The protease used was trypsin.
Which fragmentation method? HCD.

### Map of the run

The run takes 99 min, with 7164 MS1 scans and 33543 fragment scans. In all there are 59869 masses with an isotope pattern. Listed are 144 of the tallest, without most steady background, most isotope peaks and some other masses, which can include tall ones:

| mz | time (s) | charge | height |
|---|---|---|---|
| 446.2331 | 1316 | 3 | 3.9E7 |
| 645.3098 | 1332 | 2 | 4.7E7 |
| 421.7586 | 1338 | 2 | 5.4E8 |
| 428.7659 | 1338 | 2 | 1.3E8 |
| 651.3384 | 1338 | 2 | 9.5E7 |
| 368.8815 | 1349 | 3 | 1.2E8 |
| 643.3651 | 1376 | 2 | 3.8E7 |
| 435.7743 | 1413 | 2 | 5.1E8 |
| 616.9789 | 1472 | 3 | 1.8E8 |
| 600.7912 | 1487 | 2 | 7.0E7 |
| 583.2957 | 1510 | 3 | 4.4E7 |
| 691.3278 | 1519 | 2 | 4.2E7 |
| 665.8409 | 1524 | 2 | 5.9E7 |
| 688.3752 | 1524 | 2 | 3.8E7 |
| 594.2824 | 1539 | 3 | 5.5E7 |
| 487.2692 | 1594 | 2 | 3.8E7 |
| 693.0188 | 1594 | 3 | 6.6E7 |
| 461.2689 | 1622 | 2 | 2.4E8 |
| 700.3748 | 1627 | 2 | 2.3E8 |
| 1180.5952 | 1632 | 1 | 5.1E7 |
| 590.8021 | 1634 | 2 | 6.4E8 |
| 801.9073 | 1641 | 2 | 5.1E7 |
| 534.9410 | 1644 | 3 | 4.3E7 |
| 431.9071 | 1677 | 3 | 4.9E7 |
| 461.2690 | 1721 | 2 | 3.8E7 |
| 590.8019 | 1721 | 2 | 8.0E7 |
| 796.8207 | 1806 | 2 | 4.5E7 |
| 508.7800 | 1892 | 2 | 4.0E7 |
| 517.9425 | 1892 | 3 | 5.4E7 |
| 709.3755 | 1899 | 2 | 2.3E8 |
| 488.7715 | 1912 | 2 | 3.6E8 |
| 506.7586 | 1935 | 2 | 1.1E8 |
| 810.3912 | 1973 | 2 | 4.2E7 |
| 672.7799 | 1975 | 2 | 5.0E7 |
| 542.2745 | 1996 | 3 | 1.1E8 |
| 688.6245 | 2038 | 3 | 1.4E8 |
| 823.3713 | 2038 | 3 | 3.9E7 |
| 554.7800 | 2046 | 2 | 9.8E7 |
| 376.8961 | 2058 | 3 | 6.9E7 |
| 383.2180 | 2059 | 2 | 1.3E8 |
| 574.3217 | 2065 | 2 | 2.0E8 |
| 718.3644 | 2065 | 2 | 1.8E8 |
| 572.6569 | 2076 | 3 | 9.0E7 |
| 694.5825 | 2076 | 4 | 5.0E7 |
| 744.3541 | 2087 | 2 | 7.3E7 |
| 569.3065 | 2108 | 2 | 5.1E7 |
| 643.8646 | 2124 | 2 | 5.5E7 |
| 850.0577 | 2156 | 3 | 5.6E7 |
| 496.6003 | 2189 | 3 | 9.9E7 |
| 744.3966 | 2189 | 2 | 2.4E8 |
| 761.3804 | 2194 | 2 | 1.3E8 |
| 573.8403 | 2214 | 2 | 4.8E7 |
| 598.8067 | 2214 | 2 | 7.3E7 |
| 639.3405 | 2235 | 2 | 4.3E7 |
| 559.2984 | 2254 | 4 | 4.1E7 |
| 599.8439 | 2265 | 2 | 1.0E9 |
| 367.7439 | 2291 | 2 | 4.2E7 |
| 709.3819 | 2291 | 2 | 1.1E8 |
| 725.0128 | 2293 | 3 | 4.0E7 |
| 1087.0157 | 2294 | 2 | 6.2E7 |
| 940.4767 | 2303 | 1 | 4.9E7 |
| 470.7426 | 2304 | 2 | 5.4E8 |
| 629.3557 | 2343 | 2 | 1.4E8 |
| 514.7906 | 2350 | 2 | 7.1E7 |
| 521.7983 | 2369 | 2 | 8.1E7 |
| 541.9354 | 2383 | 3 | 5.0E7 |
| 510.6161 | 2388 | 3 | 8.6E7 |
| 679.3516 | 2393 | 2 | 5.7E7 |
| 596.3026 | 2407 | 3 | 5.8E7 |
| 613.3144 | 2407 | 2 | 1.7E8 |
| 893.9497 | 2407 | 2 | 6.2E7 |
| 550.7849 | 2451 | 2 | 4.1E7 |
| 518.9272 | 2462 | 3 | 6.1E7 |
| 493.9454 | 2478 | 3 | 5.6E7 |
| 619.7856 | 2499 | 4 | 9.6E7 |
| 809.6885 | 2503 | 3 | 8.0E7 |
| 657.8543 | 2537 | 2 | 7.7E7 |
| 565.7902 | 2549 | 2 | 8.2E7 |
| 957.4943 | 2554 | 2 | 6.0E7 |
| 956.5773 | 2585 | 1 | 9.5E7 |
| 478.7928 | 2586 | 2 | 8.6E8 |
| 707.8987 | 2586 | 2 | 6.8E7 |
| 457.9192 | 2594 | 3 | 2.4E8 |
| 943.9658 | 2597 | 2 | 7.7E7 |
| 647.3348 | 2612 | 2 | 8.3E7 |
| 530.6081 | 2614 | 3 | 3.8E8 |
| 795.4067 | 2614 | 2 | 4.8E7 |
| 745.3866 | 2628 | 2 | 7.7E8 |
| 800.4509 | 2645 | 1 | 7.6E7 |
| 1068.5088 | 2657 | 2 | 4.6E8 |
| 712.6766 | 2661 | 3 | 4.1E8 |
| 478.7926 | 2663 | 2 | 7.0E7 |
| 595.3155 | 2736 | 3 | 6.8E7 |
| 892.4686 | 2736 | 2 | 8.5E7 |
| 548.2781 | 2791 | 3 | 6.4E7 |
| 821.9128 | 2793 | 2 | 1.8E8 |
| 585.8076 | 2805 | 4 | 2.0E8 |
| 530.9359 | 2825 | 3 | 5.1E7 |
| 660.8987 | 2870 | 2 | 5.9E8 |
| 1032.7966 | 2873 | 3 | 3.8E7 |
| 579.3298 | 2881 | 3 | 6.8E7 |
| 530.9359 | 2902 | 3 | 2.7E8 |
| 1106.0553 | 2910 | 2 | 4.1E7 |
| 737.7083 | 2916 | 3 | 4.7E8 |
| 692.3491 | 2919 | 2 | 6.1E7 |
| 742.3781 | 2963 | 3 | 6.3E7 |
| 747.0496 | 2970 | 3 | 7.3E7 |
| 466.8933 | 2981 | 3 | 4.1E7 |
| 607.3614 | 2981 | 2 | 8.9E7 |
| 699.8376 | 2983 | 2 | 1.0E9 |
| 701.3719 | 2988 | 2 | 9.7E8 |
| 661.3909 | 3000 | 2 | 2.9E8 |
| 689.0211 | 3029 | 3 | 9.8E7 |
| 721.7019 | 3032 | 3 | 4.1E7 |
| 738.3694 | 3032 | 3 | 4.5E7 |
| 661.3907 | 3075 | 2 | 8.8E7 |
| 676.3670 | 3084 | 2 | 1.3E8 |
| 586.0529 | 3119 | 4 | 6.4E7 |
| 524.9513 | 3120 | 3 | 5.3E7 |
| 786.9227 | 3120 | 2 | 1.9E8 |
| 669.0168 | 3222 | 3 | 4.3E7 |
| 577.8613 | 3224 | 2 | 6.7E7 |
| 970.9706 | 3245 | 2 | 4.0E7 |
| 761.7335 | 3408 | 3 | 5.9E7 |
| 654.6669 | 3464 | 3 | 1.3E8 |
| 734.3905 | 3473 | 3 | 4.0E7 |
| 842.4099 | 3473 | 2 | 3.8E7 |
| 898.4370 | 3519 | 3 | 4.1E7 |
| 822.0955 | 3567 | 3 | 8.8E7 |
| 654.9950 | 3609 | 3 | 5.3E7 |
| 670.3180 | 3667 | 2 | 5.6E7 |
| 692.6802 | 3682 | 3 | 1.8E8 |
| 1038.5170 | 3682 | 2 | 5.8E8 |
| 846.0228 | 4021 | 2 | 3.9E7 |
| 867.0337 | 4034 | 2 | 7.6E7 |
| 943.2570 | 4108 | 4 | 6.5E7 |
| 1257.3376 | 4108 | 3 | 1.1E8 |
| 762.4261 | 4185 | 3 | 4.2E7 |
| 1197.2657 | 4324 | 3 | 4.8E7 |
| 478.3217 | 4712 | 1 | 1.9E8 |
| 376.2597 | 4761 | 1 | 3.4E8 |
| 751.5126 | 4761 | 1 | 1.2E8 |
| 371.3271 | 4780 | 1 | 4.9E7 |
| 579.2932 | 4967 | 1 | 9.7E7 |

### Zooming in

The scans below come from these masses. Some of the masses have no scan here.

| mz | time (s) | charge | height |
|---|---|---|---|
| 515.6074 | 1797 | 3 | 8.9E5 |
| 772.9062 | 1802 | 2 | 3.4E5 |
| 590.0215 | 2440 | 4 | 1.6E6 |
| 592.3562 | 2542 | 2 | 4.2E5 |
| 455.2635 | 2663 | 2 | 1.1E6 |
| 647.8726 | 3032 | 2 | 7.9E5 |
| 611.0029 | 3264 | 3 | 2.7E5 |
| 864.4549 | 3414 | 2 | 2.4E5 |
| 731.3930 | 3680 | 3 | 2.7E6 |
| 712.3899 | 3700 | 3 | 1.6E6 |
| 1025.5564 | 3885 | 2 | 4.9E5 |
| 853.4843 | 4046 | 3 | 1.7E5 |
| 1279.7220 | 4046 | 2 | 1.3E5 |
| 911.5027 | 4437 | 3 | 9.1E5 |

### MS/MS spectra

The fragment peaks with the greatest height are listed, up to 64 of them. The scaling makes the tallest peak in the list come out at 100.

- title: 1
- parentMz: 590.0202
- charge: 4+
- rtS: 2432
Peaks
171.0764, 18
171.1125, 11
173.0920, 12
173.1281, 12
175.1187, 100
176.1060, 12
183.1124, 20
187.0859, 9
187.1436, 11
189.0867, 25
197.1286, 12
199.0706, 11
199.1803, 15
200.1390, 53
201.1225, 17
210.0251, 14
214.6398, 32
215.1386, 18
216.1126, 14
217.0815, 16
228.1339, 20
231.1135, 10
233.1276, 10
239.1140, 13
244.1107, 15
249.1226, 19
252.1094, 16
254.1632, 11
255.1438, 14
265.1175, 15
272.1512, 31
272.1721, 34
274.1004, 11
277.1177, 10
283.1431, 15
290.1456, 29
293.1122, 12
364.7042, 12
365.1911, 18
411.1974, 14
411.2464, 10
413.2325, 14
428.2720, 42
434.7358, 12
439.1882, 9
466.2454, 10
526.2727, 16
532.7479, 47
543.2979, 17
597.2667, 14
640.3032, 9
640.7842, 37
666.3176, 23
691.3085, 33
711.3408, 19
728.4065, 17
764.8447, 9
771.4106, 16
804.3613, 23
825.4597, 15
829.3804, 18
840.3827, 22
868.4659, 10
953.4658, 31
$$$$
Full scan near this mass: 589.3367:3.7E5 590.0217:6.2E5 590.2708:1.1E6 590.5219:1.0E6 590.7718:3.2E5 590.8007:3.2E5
ID: LNHTAEYFTSEGWYDDRPR, 99%
Ions assigned: [(175.1187, "y1"), (272.1721, "y2"), (428.2720, "y3"), (214.6398, "y3(2+)"), (543.2979, "y4"), (272.1512, "y4(2+)"), (411.1974, "y6(2+)"), (532.7479, "y8(2+)"), (597.2667, "y9(2+)"), (640.7842, "y10(2+)"), (691.3085, "y11(2+)"), (764.8447, "y12(2+)"), (228.1339, "b2"), (365.1911, "b3"), (666.3176, "b6"), (829.3804, "b7"), (255.1438, "y2-NH3"), (411.2464, "y3-NH3"), (526.2727, "y4-NH3"), (804.3613, "y6-NH3"), (200.1390, "a2"), (171.0764, "internal TS-H2O"), (173.0920, "internal TA"), (189.0867, "internal TS"), (199.0706, "internal SE-H2O"), (217.0815, "internal SE"), (231.1135, "internal FT-H2O"), (239.1140, "internal HT"), (249.1226, "internal FT"), (252.1094, "internal NH"), (265.1175, "internal EY-CO"), (274.1004, "internal SEG"), (293.1122, "internal EY")]

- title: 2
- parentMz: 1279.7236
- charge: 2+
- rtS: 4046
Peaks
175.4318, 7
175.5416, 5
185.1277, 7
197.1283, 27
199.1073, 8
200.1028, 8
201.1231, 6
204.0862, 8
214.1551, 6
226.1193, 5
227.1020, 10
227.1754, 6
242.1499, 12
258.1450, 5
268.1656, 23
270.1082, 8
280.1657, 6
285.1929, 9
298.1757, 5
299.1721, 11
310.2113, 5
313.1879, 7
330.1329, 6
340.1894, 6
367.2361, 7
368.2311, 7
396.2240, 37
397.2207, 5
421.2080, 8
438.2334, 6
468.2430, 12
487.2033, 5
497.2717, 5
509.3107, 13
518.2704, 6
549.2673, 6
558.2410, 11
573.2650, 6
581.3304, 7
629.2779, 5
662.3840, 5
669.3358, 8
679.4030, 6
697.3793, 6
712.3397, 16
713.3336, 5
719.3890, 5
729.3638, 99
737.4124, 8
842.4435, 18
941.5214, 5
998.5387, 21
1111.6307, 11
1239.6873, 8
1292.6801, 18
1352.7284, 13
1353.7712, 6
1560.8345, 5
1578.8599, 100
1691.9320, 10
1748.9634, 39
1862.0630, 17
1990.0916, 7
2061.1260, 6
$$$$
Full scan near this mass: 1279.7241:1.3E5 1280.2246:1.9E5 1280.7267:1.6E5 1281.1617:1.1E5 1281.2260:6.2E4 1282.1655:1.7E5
ID: ISTPVAQLGLPELQLGVIPGGGGTQR, 99%
Ions assigned: [(518.2704, "y5"), (729.3638, "y8"), (842.4435, "y9"), (941.5214, "y10"), (998.5387, "y11"), (1111.6307, "y12"), (1239.6873, "y13"), (1578.8599, "y16"), (1691.9320, "y17"), (1748.9634, "y18"), (1862.0630, "y19"), (1990.0916, "y20"), (2061.1260, "y21"), (201.1231, "b2"), (697.3793, "b7"), (712.3397, "y8-NH3"), (1560.8345, "y16-H2O"), (197.1283, "internal PV"), (199.1073, "internal TP"), (200.1028, "internal AQ"), (214.1551, "internal QL-CO"), (227.1020, "internal PE"), (242.1499, "internal QL"), (268.1656, "internal PVA"), (280.1657, "internal TPV-H2O"), (298.1757, "internal TPV"), (299.1721, "internal VAQ"), (310.2113, "internal VIP"), (313.1879, "internal AQL"), (340.1894, "internal LPE"), (367.2361, "internal GVIP"), (396.2240, "internal PVAQ"), (468.2430, "internal PELQ"), (509.3107, "internal PVAQL"), (581.3304, "internal PELQL")]

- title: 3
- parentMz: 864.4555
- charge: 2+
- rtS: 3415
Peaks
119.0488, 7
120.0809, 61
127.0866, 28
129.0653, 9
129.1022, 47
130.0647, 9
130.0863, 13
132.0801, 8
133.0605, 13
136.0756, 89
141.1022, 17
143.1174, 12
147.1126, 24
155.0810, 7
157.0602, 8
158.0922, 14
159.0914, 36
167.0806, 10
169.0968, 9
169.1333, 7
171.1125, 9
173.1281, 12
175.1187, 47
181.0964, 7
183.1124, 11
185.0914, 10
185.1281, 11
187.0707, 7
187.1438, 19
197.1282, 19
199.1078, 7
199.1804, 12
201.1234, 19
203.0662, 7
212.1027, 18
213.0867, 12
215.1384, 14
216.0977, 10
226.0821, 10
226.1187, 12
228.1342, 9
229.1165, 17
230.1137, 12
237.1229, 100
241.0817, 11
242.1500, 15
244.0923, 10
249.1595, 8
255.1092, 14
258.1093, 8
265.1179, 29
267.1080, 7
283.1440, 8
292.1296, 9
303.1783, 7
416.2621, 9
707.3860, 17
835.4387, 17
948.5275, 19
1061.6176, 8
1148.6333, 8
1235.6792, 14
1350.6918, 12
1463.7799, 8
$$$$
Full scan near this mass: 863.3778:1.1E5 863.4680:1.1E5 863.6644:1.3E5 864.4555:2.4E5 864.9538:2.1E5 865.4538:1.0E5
ID: TYLDSSILQYQLQR, 99%
Ions assigned: [(175.1187, "y1"), (303.1783, "y2"), (416.2621, "y3"), (707.3860, "y5"), (835.4387, "y6"), (948.5275, "y7"), (1061.6176, "y8"), (1148.6333, "y9"), (1235.6792, "y10"), (1350.6918, "y11"), (1463.7799, "y12"), (265.1179, "b2"), (158.0922, "y1-NH3"), (237.1229, "a2"), (136.0756, "imm Y")]

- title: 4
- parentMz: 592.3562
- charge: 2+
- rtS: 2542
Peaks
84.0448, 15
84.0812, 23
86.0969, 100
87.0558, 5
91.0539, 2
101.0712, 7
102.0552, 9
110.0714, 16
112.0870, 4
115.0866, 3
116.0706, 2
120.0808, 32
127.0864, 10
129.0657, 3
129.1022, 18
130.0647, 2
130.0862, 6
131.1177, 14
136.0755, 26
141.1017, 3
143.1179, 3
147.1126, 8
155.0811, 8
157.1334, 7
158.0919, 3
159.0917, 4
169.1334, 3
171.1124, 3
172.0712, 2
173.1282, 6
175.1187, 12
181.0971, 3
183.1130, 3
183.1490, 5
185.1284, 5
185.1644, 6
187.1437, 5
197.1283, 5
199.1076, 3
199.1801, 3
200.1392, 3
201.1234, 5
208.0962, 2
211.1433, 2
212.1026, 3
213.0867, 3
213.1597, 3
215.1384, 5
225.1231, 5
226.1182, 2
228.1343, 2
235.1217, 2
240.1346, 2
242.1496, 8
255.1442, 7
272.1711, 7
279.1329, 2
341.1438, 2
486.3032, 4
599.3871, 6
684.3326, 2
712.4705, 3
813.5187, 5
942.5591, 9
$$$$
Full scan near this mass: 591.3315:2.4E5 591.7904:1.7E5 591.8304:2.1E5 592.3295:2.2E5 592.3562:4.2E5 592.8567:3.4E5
ID: LQETILTIPR, 99%
Ions assigned: [(175.1187, "y1"), (272.1711, "y2"), (486.3032, "y4"), (599.3871, "y5"), (712.4705, "y6"), (813.5187, "y7"), (942.5591, "y8"), (242.1496, "b2"), (158.0919, "y1-NH3"), (255.1442, "y2-NH3"), (225.1231, "b2-NH3"), (84.0448, "imm E-H2O"), (86.0969, "imm L/I"), (101.0712, "imm Q"), (102.0552, "imm E"), (112.0870, "imm R-NH3")]

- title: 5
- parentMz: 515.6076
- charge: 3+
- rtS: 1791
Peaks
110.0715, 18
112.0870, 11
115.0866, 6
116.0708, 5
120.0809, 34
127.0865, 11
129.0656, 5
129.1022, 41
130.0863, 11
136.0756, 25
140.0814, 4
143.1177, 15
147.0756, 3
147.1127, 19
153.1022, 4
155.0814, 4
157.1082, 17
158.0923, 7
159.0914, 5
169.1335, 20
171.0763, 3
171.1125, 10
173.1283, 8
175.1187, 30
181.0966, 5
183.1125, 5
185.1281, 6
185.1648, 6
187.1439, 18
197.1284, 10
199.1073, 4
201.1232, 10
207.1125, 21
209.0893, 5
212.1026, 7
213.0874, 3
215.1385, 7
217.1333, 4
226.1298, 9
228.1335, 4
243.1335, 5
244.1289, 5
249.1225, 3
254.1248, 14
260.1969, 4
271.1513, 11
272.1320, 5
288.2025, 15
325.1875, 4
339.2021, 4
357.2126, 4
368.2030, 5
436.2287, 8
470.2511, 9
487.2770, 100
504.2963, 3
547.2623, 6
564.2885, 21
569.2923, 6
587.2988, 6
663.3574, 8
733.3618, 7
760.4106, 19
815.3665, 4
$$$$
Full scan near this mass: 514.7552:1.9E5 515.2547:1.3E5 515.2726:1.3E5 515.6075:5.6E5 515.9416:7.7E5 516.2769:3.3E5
ID: DKIETPTPVQFNR, 99%
Ions assigned: [(175.1187, "y1"), (436.2287, "y3"), (564.2885, "y4"), (663.3574, "y5"), (760.4106, "y6"), (244.1289, "b2"), (357.2126, "b3"), (587.2988, "b5"), (157.1082, "y1-H2O"), (158.0923, "y1-NH3"), (271.1513, "y2-H2O"), (272.1320, "y2-NH3"), (547.2623, "y4-NH3"), (339.2021, "b3-H2O"), (569.2923, "b5-H2O"), (325.1875, "internal PVQ"), (112.0870, "imm R-NH3"), (120.0809, "imm F")]

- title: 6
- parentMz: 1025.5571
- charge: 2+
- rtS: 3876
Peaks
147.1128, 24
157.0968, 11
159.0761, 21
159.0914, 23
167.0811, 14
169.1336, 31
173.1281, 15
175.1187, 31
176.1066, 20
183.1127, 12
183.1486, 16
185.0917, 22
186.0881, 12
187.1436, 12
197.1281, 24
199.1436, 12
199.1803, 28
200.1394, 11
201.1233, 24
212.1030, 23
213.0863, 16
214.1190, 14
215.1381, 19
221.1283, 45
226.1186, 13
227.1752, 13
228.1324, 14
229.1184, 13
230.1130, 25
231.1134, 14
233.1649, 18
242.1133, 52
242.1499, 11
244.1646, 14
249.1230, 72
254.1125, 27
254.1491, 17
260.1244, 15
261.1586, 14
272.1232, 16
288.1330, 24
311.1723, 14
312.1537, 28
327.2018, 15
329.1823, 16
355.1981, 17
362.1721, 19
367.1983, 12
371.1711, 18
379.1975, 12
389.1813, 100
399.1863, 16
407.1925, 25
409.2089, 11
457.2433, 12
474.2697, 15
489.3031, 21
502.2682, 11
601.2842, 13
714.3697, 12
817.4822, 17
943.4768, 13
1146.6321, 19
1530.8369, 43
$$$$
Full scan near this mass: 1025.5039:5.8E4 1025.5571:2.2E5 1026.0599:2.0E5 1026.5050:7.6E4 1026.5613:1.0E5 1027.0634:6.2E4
ID: FTGTIPSSISELTQVTQLK, 90%
Ions assigned: [(147.1128, "y1"), (489.3031, "y4"), (817.4822, "y7"), (1146.6321, "y10"), (1530.8369, "y14"), (249.1230, "b2"), (407.1925, "b4"), (231.1134, "b2-H2O"), (288.1330, "b3-H2O"), (389.1813, "b4-H2O"), (502.2682, "b5-H2O"), (221.1283, "a2"), (379.1975, "a4"), (242.1133, "internal TGT-H2O"), (254.1125, "internal PSS-H2O"), (260.1244, "internal TGT"), (272.1232, "internal PSS"), (311.1723, "internal TQV-H2O"), (329.1823, "internal TQV"), (457.2433, "internal QVTQ"), (601.2842, "internal PSSISE")]

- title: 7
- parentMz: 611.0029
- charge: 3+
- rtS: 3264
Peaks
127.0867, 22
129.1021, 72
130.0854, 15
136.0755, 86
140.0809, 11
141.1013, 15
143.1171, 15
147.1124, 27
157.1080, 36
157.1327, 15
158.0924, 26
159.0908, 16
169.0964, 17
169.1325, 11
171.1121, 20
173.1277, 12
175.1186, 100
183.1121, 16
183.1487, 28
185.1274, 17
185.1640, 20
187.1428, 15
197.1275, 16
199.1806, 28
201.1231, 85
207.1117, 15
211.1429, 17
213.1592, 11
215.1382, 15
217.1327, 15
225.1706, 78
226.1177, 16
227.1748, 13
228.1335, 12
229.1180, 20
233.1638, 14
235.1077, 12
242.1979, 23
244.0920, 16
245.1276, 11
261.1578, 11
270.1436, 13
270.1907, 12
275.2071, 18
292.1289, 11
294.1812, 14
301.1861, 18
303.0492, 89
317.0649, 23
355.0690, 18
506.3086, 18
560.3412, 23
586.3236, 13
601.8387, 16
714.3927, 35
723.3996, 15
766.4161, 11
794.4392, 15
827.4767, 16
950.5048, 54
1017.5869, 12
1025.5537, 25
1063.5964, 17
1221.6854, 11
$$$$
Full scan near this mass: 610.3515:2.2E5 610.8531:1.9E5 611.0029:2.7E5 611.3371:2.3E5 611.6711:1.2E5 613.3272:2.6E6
ID: [Carbamidomethyl]-IINEPTGAAIAYGLDKK, 20%; else IINE[Carbamidomethyl]PTGAAIAYGLDKK, 10%
Ions assigned (first sequence): [(147.1124, "y1"), (275.2071, "y2"), (560.3412, "y5"), (723.3996, "y6"), (794.4392, "y7"), (171.1121, "b1"), (129.1021, "y1-H2O"), (130.0854, "y1-NH3"), (143.1171, "a1"), (136.0755, "imm Y")]

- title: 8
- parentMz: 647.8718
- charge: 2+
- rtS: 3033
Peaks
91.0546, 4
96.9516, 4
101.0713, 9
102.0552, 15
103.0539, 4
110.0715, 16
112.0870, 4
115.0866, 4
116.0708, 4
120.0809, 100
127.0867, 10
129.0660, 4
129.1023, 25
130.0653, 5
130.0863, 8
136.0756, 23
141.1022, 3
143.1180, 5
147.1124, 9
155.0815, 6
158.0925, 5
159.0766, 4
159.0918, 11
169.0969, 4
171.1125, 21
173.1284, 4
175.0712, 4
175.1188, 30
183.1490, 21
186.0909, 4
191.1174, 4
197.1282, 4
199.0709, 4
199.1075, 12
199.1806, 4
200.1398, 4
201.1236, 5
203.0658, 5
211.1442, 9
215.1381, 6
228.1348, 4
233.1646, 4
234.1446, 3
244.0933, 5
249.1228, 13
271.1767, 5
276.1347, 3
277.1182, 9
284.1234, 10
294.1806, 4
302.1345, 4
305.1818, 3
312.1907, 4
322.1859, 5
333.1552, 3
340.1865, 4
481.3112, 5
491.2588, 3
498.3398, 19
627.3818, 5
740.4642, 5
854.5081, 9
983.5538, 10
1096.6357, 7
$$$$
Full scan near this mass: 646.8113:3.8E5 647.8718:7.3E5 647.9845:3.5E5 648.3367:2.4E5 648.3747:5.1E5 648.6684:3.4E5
ID: TPLENLEPILR, 99%
Ions assigned: [(175.1188, "y1"), (498.3398, "y4"), (627.3818, "y5"), (740.4642, "y6"), (854.5081, "y7"), (983.5538, "y8"), (1096.6357, "y9"), (199.1075, "b2"), (312.1907, "b3"), (158.0925, "y1-NH3"), (271.1767, "y2-NH3"), (481.3112, "y4-NH3"), (294.1806, "b3-H2O"), (171.1125, "a2"), (340.1865, "internal PLE"), (102.0552, "imm E"), (112.0870, "imm R-NH3")]

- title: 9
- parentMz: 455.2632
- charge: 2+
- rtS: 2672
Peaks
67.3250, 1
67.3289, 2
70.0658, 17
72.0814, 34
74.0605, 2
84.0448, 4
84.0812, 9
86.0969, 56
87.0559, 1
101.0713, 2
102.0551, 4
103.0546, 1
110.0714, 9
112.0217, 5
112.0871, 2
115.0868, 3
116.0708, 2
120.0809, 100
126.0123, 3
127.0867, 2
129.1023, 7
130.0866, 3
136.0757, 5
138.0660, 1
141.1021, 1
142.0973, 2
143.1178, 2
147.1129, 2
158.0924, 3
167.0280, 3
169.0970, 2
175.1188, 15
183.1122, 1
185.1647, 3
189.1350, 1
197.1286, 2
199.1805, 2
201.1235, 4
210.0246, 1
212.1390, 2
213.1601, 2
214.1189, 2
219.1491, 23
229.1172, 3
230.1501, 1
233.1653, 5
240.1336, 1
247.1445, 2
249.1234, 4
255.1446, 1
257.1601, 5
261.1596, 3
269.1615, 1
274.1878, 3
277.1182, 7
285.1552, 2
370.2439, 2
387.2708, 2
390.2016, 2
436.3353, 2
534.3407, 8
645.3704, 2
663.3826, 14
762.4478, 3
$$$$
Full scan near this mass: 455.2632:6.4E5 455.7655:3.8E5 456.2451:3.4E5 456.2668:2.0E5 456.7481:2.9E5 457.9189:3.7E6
ID: FVEFLVR, 99%
Ions assigned: [(175.1188, "y1"), (274.1878, "y2"), (387.2708, "y3"), (534.3407, "y4"), (663.3826, "y5"), (762.4478, "y6"), (247.1445, "b2"), (158.0924, "y1-NH3"), (257.1601, "y2-NH3"), (370.2439, "y3-NH3"), (645.3704, "y5-H2O"), (219.1491, "a2"), (185.1647, "internal LV-CO"), (201.1235, "internal VE-CO"), (213.1601, "internal LV"), (229.1172, "internal VE"), (233.1653, "internal FL-CO"), (249.1234, "internal EF-CO"), (261.1596, "internal FL"), (277.1182, "internal EF"), (390.2016, "internal EFL"), (72.0814, "imm V"), (84.0448, "imm E-H2O"), (86.0969, "imm L/I"), (102.0551, "imm E"), (112.0871, "imm R-NH3"), (120.0809, "imm F")]

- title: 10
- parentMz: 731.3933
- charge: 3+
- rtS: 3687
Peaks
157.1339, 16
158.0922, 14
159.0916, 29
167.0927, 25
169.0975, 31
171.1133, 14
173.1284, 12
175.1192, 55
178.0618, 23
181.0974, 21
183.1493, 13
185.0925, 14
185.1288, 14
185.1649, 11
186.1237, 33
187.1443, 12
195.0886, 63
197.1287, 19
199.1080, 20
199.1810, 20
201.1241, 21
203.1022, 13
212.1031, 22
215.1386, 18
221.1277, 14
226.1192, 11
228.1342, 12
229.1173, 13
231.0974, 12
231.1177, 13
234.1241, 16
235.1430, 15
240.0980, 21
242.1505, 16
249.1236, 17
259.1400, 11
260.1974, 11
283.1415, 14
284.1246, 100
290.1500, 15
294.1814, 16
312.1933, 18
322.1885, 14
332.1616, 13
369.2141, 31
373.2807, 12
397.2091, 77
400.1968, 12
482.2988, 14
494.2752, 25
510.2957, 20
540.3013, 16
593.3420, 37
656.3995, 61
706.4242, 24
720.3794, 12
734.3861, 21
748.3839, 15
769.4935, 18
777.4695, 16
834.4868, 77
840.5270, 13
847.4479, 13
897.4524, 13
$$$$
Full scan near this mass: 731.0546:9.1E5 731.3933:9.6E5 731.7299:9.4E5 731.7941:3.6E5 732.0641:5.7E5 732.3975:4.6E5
ID: VYK[Carbamidomethyl]NWVFTEQALPADLIK, 20%; else [Carbamidomethyl]-VYKNWVFTEQALPADLIK, 20%
Ions assigned (first sequence): [(260.1974, "y2"), (373.2807, "y3"), (187.1443, "y3(2+)"), (656.3995, "y6"), (769.4935, "y7"), (840.5270, "y8"), (748.3839, "b5"), (847.4479, "b6"), (540.3013, "y10-H2O(2+)"), (235.1430, "a2"), (720.3794, "a5"), (159.0916, "imm W")]

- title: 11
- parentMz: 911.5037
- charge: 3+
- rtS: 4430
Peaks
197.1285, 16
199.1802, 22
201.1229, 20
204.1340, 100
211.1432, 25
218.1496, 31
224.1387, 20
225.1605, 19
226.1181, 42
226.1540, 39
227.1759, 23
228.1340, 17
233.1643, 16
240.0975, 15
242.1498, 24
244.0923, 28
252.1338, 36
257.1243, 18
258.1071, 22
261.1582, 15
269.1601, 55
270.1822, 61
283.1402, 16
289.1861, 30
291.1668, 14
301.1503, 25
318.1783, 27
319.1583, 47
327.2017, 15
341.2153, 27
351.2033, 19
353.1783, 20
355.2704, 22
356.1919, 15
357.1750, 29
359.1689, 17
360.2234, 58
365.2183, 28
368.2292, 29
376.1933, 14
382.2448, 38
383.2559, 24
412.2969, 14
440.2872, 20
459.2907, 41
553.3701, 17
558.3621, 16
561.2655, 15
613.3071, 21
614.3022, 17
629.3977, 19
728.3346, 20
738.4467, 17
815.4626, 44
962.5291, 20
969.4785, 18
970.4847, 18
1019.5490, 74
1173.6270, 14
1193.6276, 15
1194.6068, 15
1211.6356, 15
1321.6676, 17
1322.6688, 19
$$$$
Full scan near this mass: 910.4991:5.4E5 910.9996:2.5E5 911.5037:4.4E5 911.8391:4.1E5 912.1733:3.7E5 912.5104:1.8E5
ID: no peptide assigned

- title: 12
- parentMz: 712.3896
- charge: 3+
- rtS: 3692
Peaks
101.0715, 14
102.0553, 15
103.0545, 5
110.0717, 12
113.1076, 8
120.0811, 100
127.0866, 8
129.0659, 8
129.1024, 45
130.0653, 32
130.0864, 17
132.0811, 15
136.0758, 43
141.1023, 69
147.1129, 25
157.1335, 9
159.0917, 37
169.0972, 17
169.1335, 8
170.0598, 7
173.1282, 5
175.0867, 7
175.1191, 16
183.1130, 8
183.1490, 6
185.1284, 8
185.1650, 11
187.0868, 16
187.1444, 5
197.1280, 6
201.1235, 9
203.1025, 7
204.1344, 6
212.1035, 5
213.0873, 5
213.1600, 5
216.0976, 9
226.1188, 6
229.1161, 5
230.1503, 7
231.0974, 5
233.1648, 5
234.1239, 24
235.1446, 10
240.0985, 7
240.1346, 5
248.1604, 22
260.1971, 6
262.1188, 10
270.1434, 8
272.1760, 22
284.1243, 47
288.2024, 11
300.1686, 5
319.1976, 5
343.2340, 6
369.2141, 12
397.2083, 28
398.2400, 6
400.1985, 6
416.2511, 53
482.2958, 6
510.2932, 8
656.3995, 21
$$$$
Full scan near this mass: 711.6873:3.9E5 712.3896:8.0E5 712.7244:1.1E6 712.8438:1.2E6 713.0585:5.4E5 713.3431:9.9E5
ID: VYKNWVFTEQALPADLIK, 60%
Ions assigned: [(147.1129, "y1"), (260.1971, "y2"), (187.1444, "y3(2+)"), (656.3995, "y6"), (129.1024, "y1-H2O"), (130.0864, "y1-NH3"), (235.1446, "a2"), (284.1243, "internal PAD"), (397.2083, "internal LPAD"), (400.1985, "internal NWV"), (510.2932, "internal PADLI"), (101.0715, "imm Q"), (102.0553, "imm E"), (120.0811, "imm F"), (136.0758, "imm Y"), (159.0917, "imm W")]

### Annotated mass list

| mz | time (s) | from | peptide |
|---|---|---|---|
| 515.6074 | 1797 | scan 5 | DKIETPTPVQFNR |
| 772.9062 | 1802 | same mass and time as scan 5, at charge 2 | DKIETPTPVQFNR |
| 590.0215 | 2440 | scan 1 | LNHTAEYFTSEGWYDDRPR |
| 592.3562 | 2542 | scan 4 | LQETILTIPR |
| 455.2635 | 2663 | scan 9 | FVEFLVR |
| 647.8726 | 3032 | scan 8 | TPLENLEPILR |
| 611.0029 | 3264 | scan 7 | [Carbamidomethyl]-IINEPTGAAIAYGLDKK (only a guess) |
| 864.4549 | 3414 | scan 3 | TYLDSSILQYQLQR |
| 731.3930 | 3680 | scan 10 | VYK[Carbamidomethyl]NWVFTEQALPADLIK (only a guess) |
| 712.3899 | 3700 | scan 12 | VYKNWVFTEQALPADLIK (uncertain) |
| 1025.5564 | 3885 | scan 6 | FTGTIPSSISELTQVTQLK |
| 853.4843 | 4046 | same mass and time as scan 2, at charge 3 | ISTPVAQLGLPELQLGVIPGGGGTQR |
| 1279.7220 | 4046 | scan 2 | ISTPVAQLGLPELQLGVIPGGGGTQR |
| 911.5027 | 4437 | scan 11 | no label |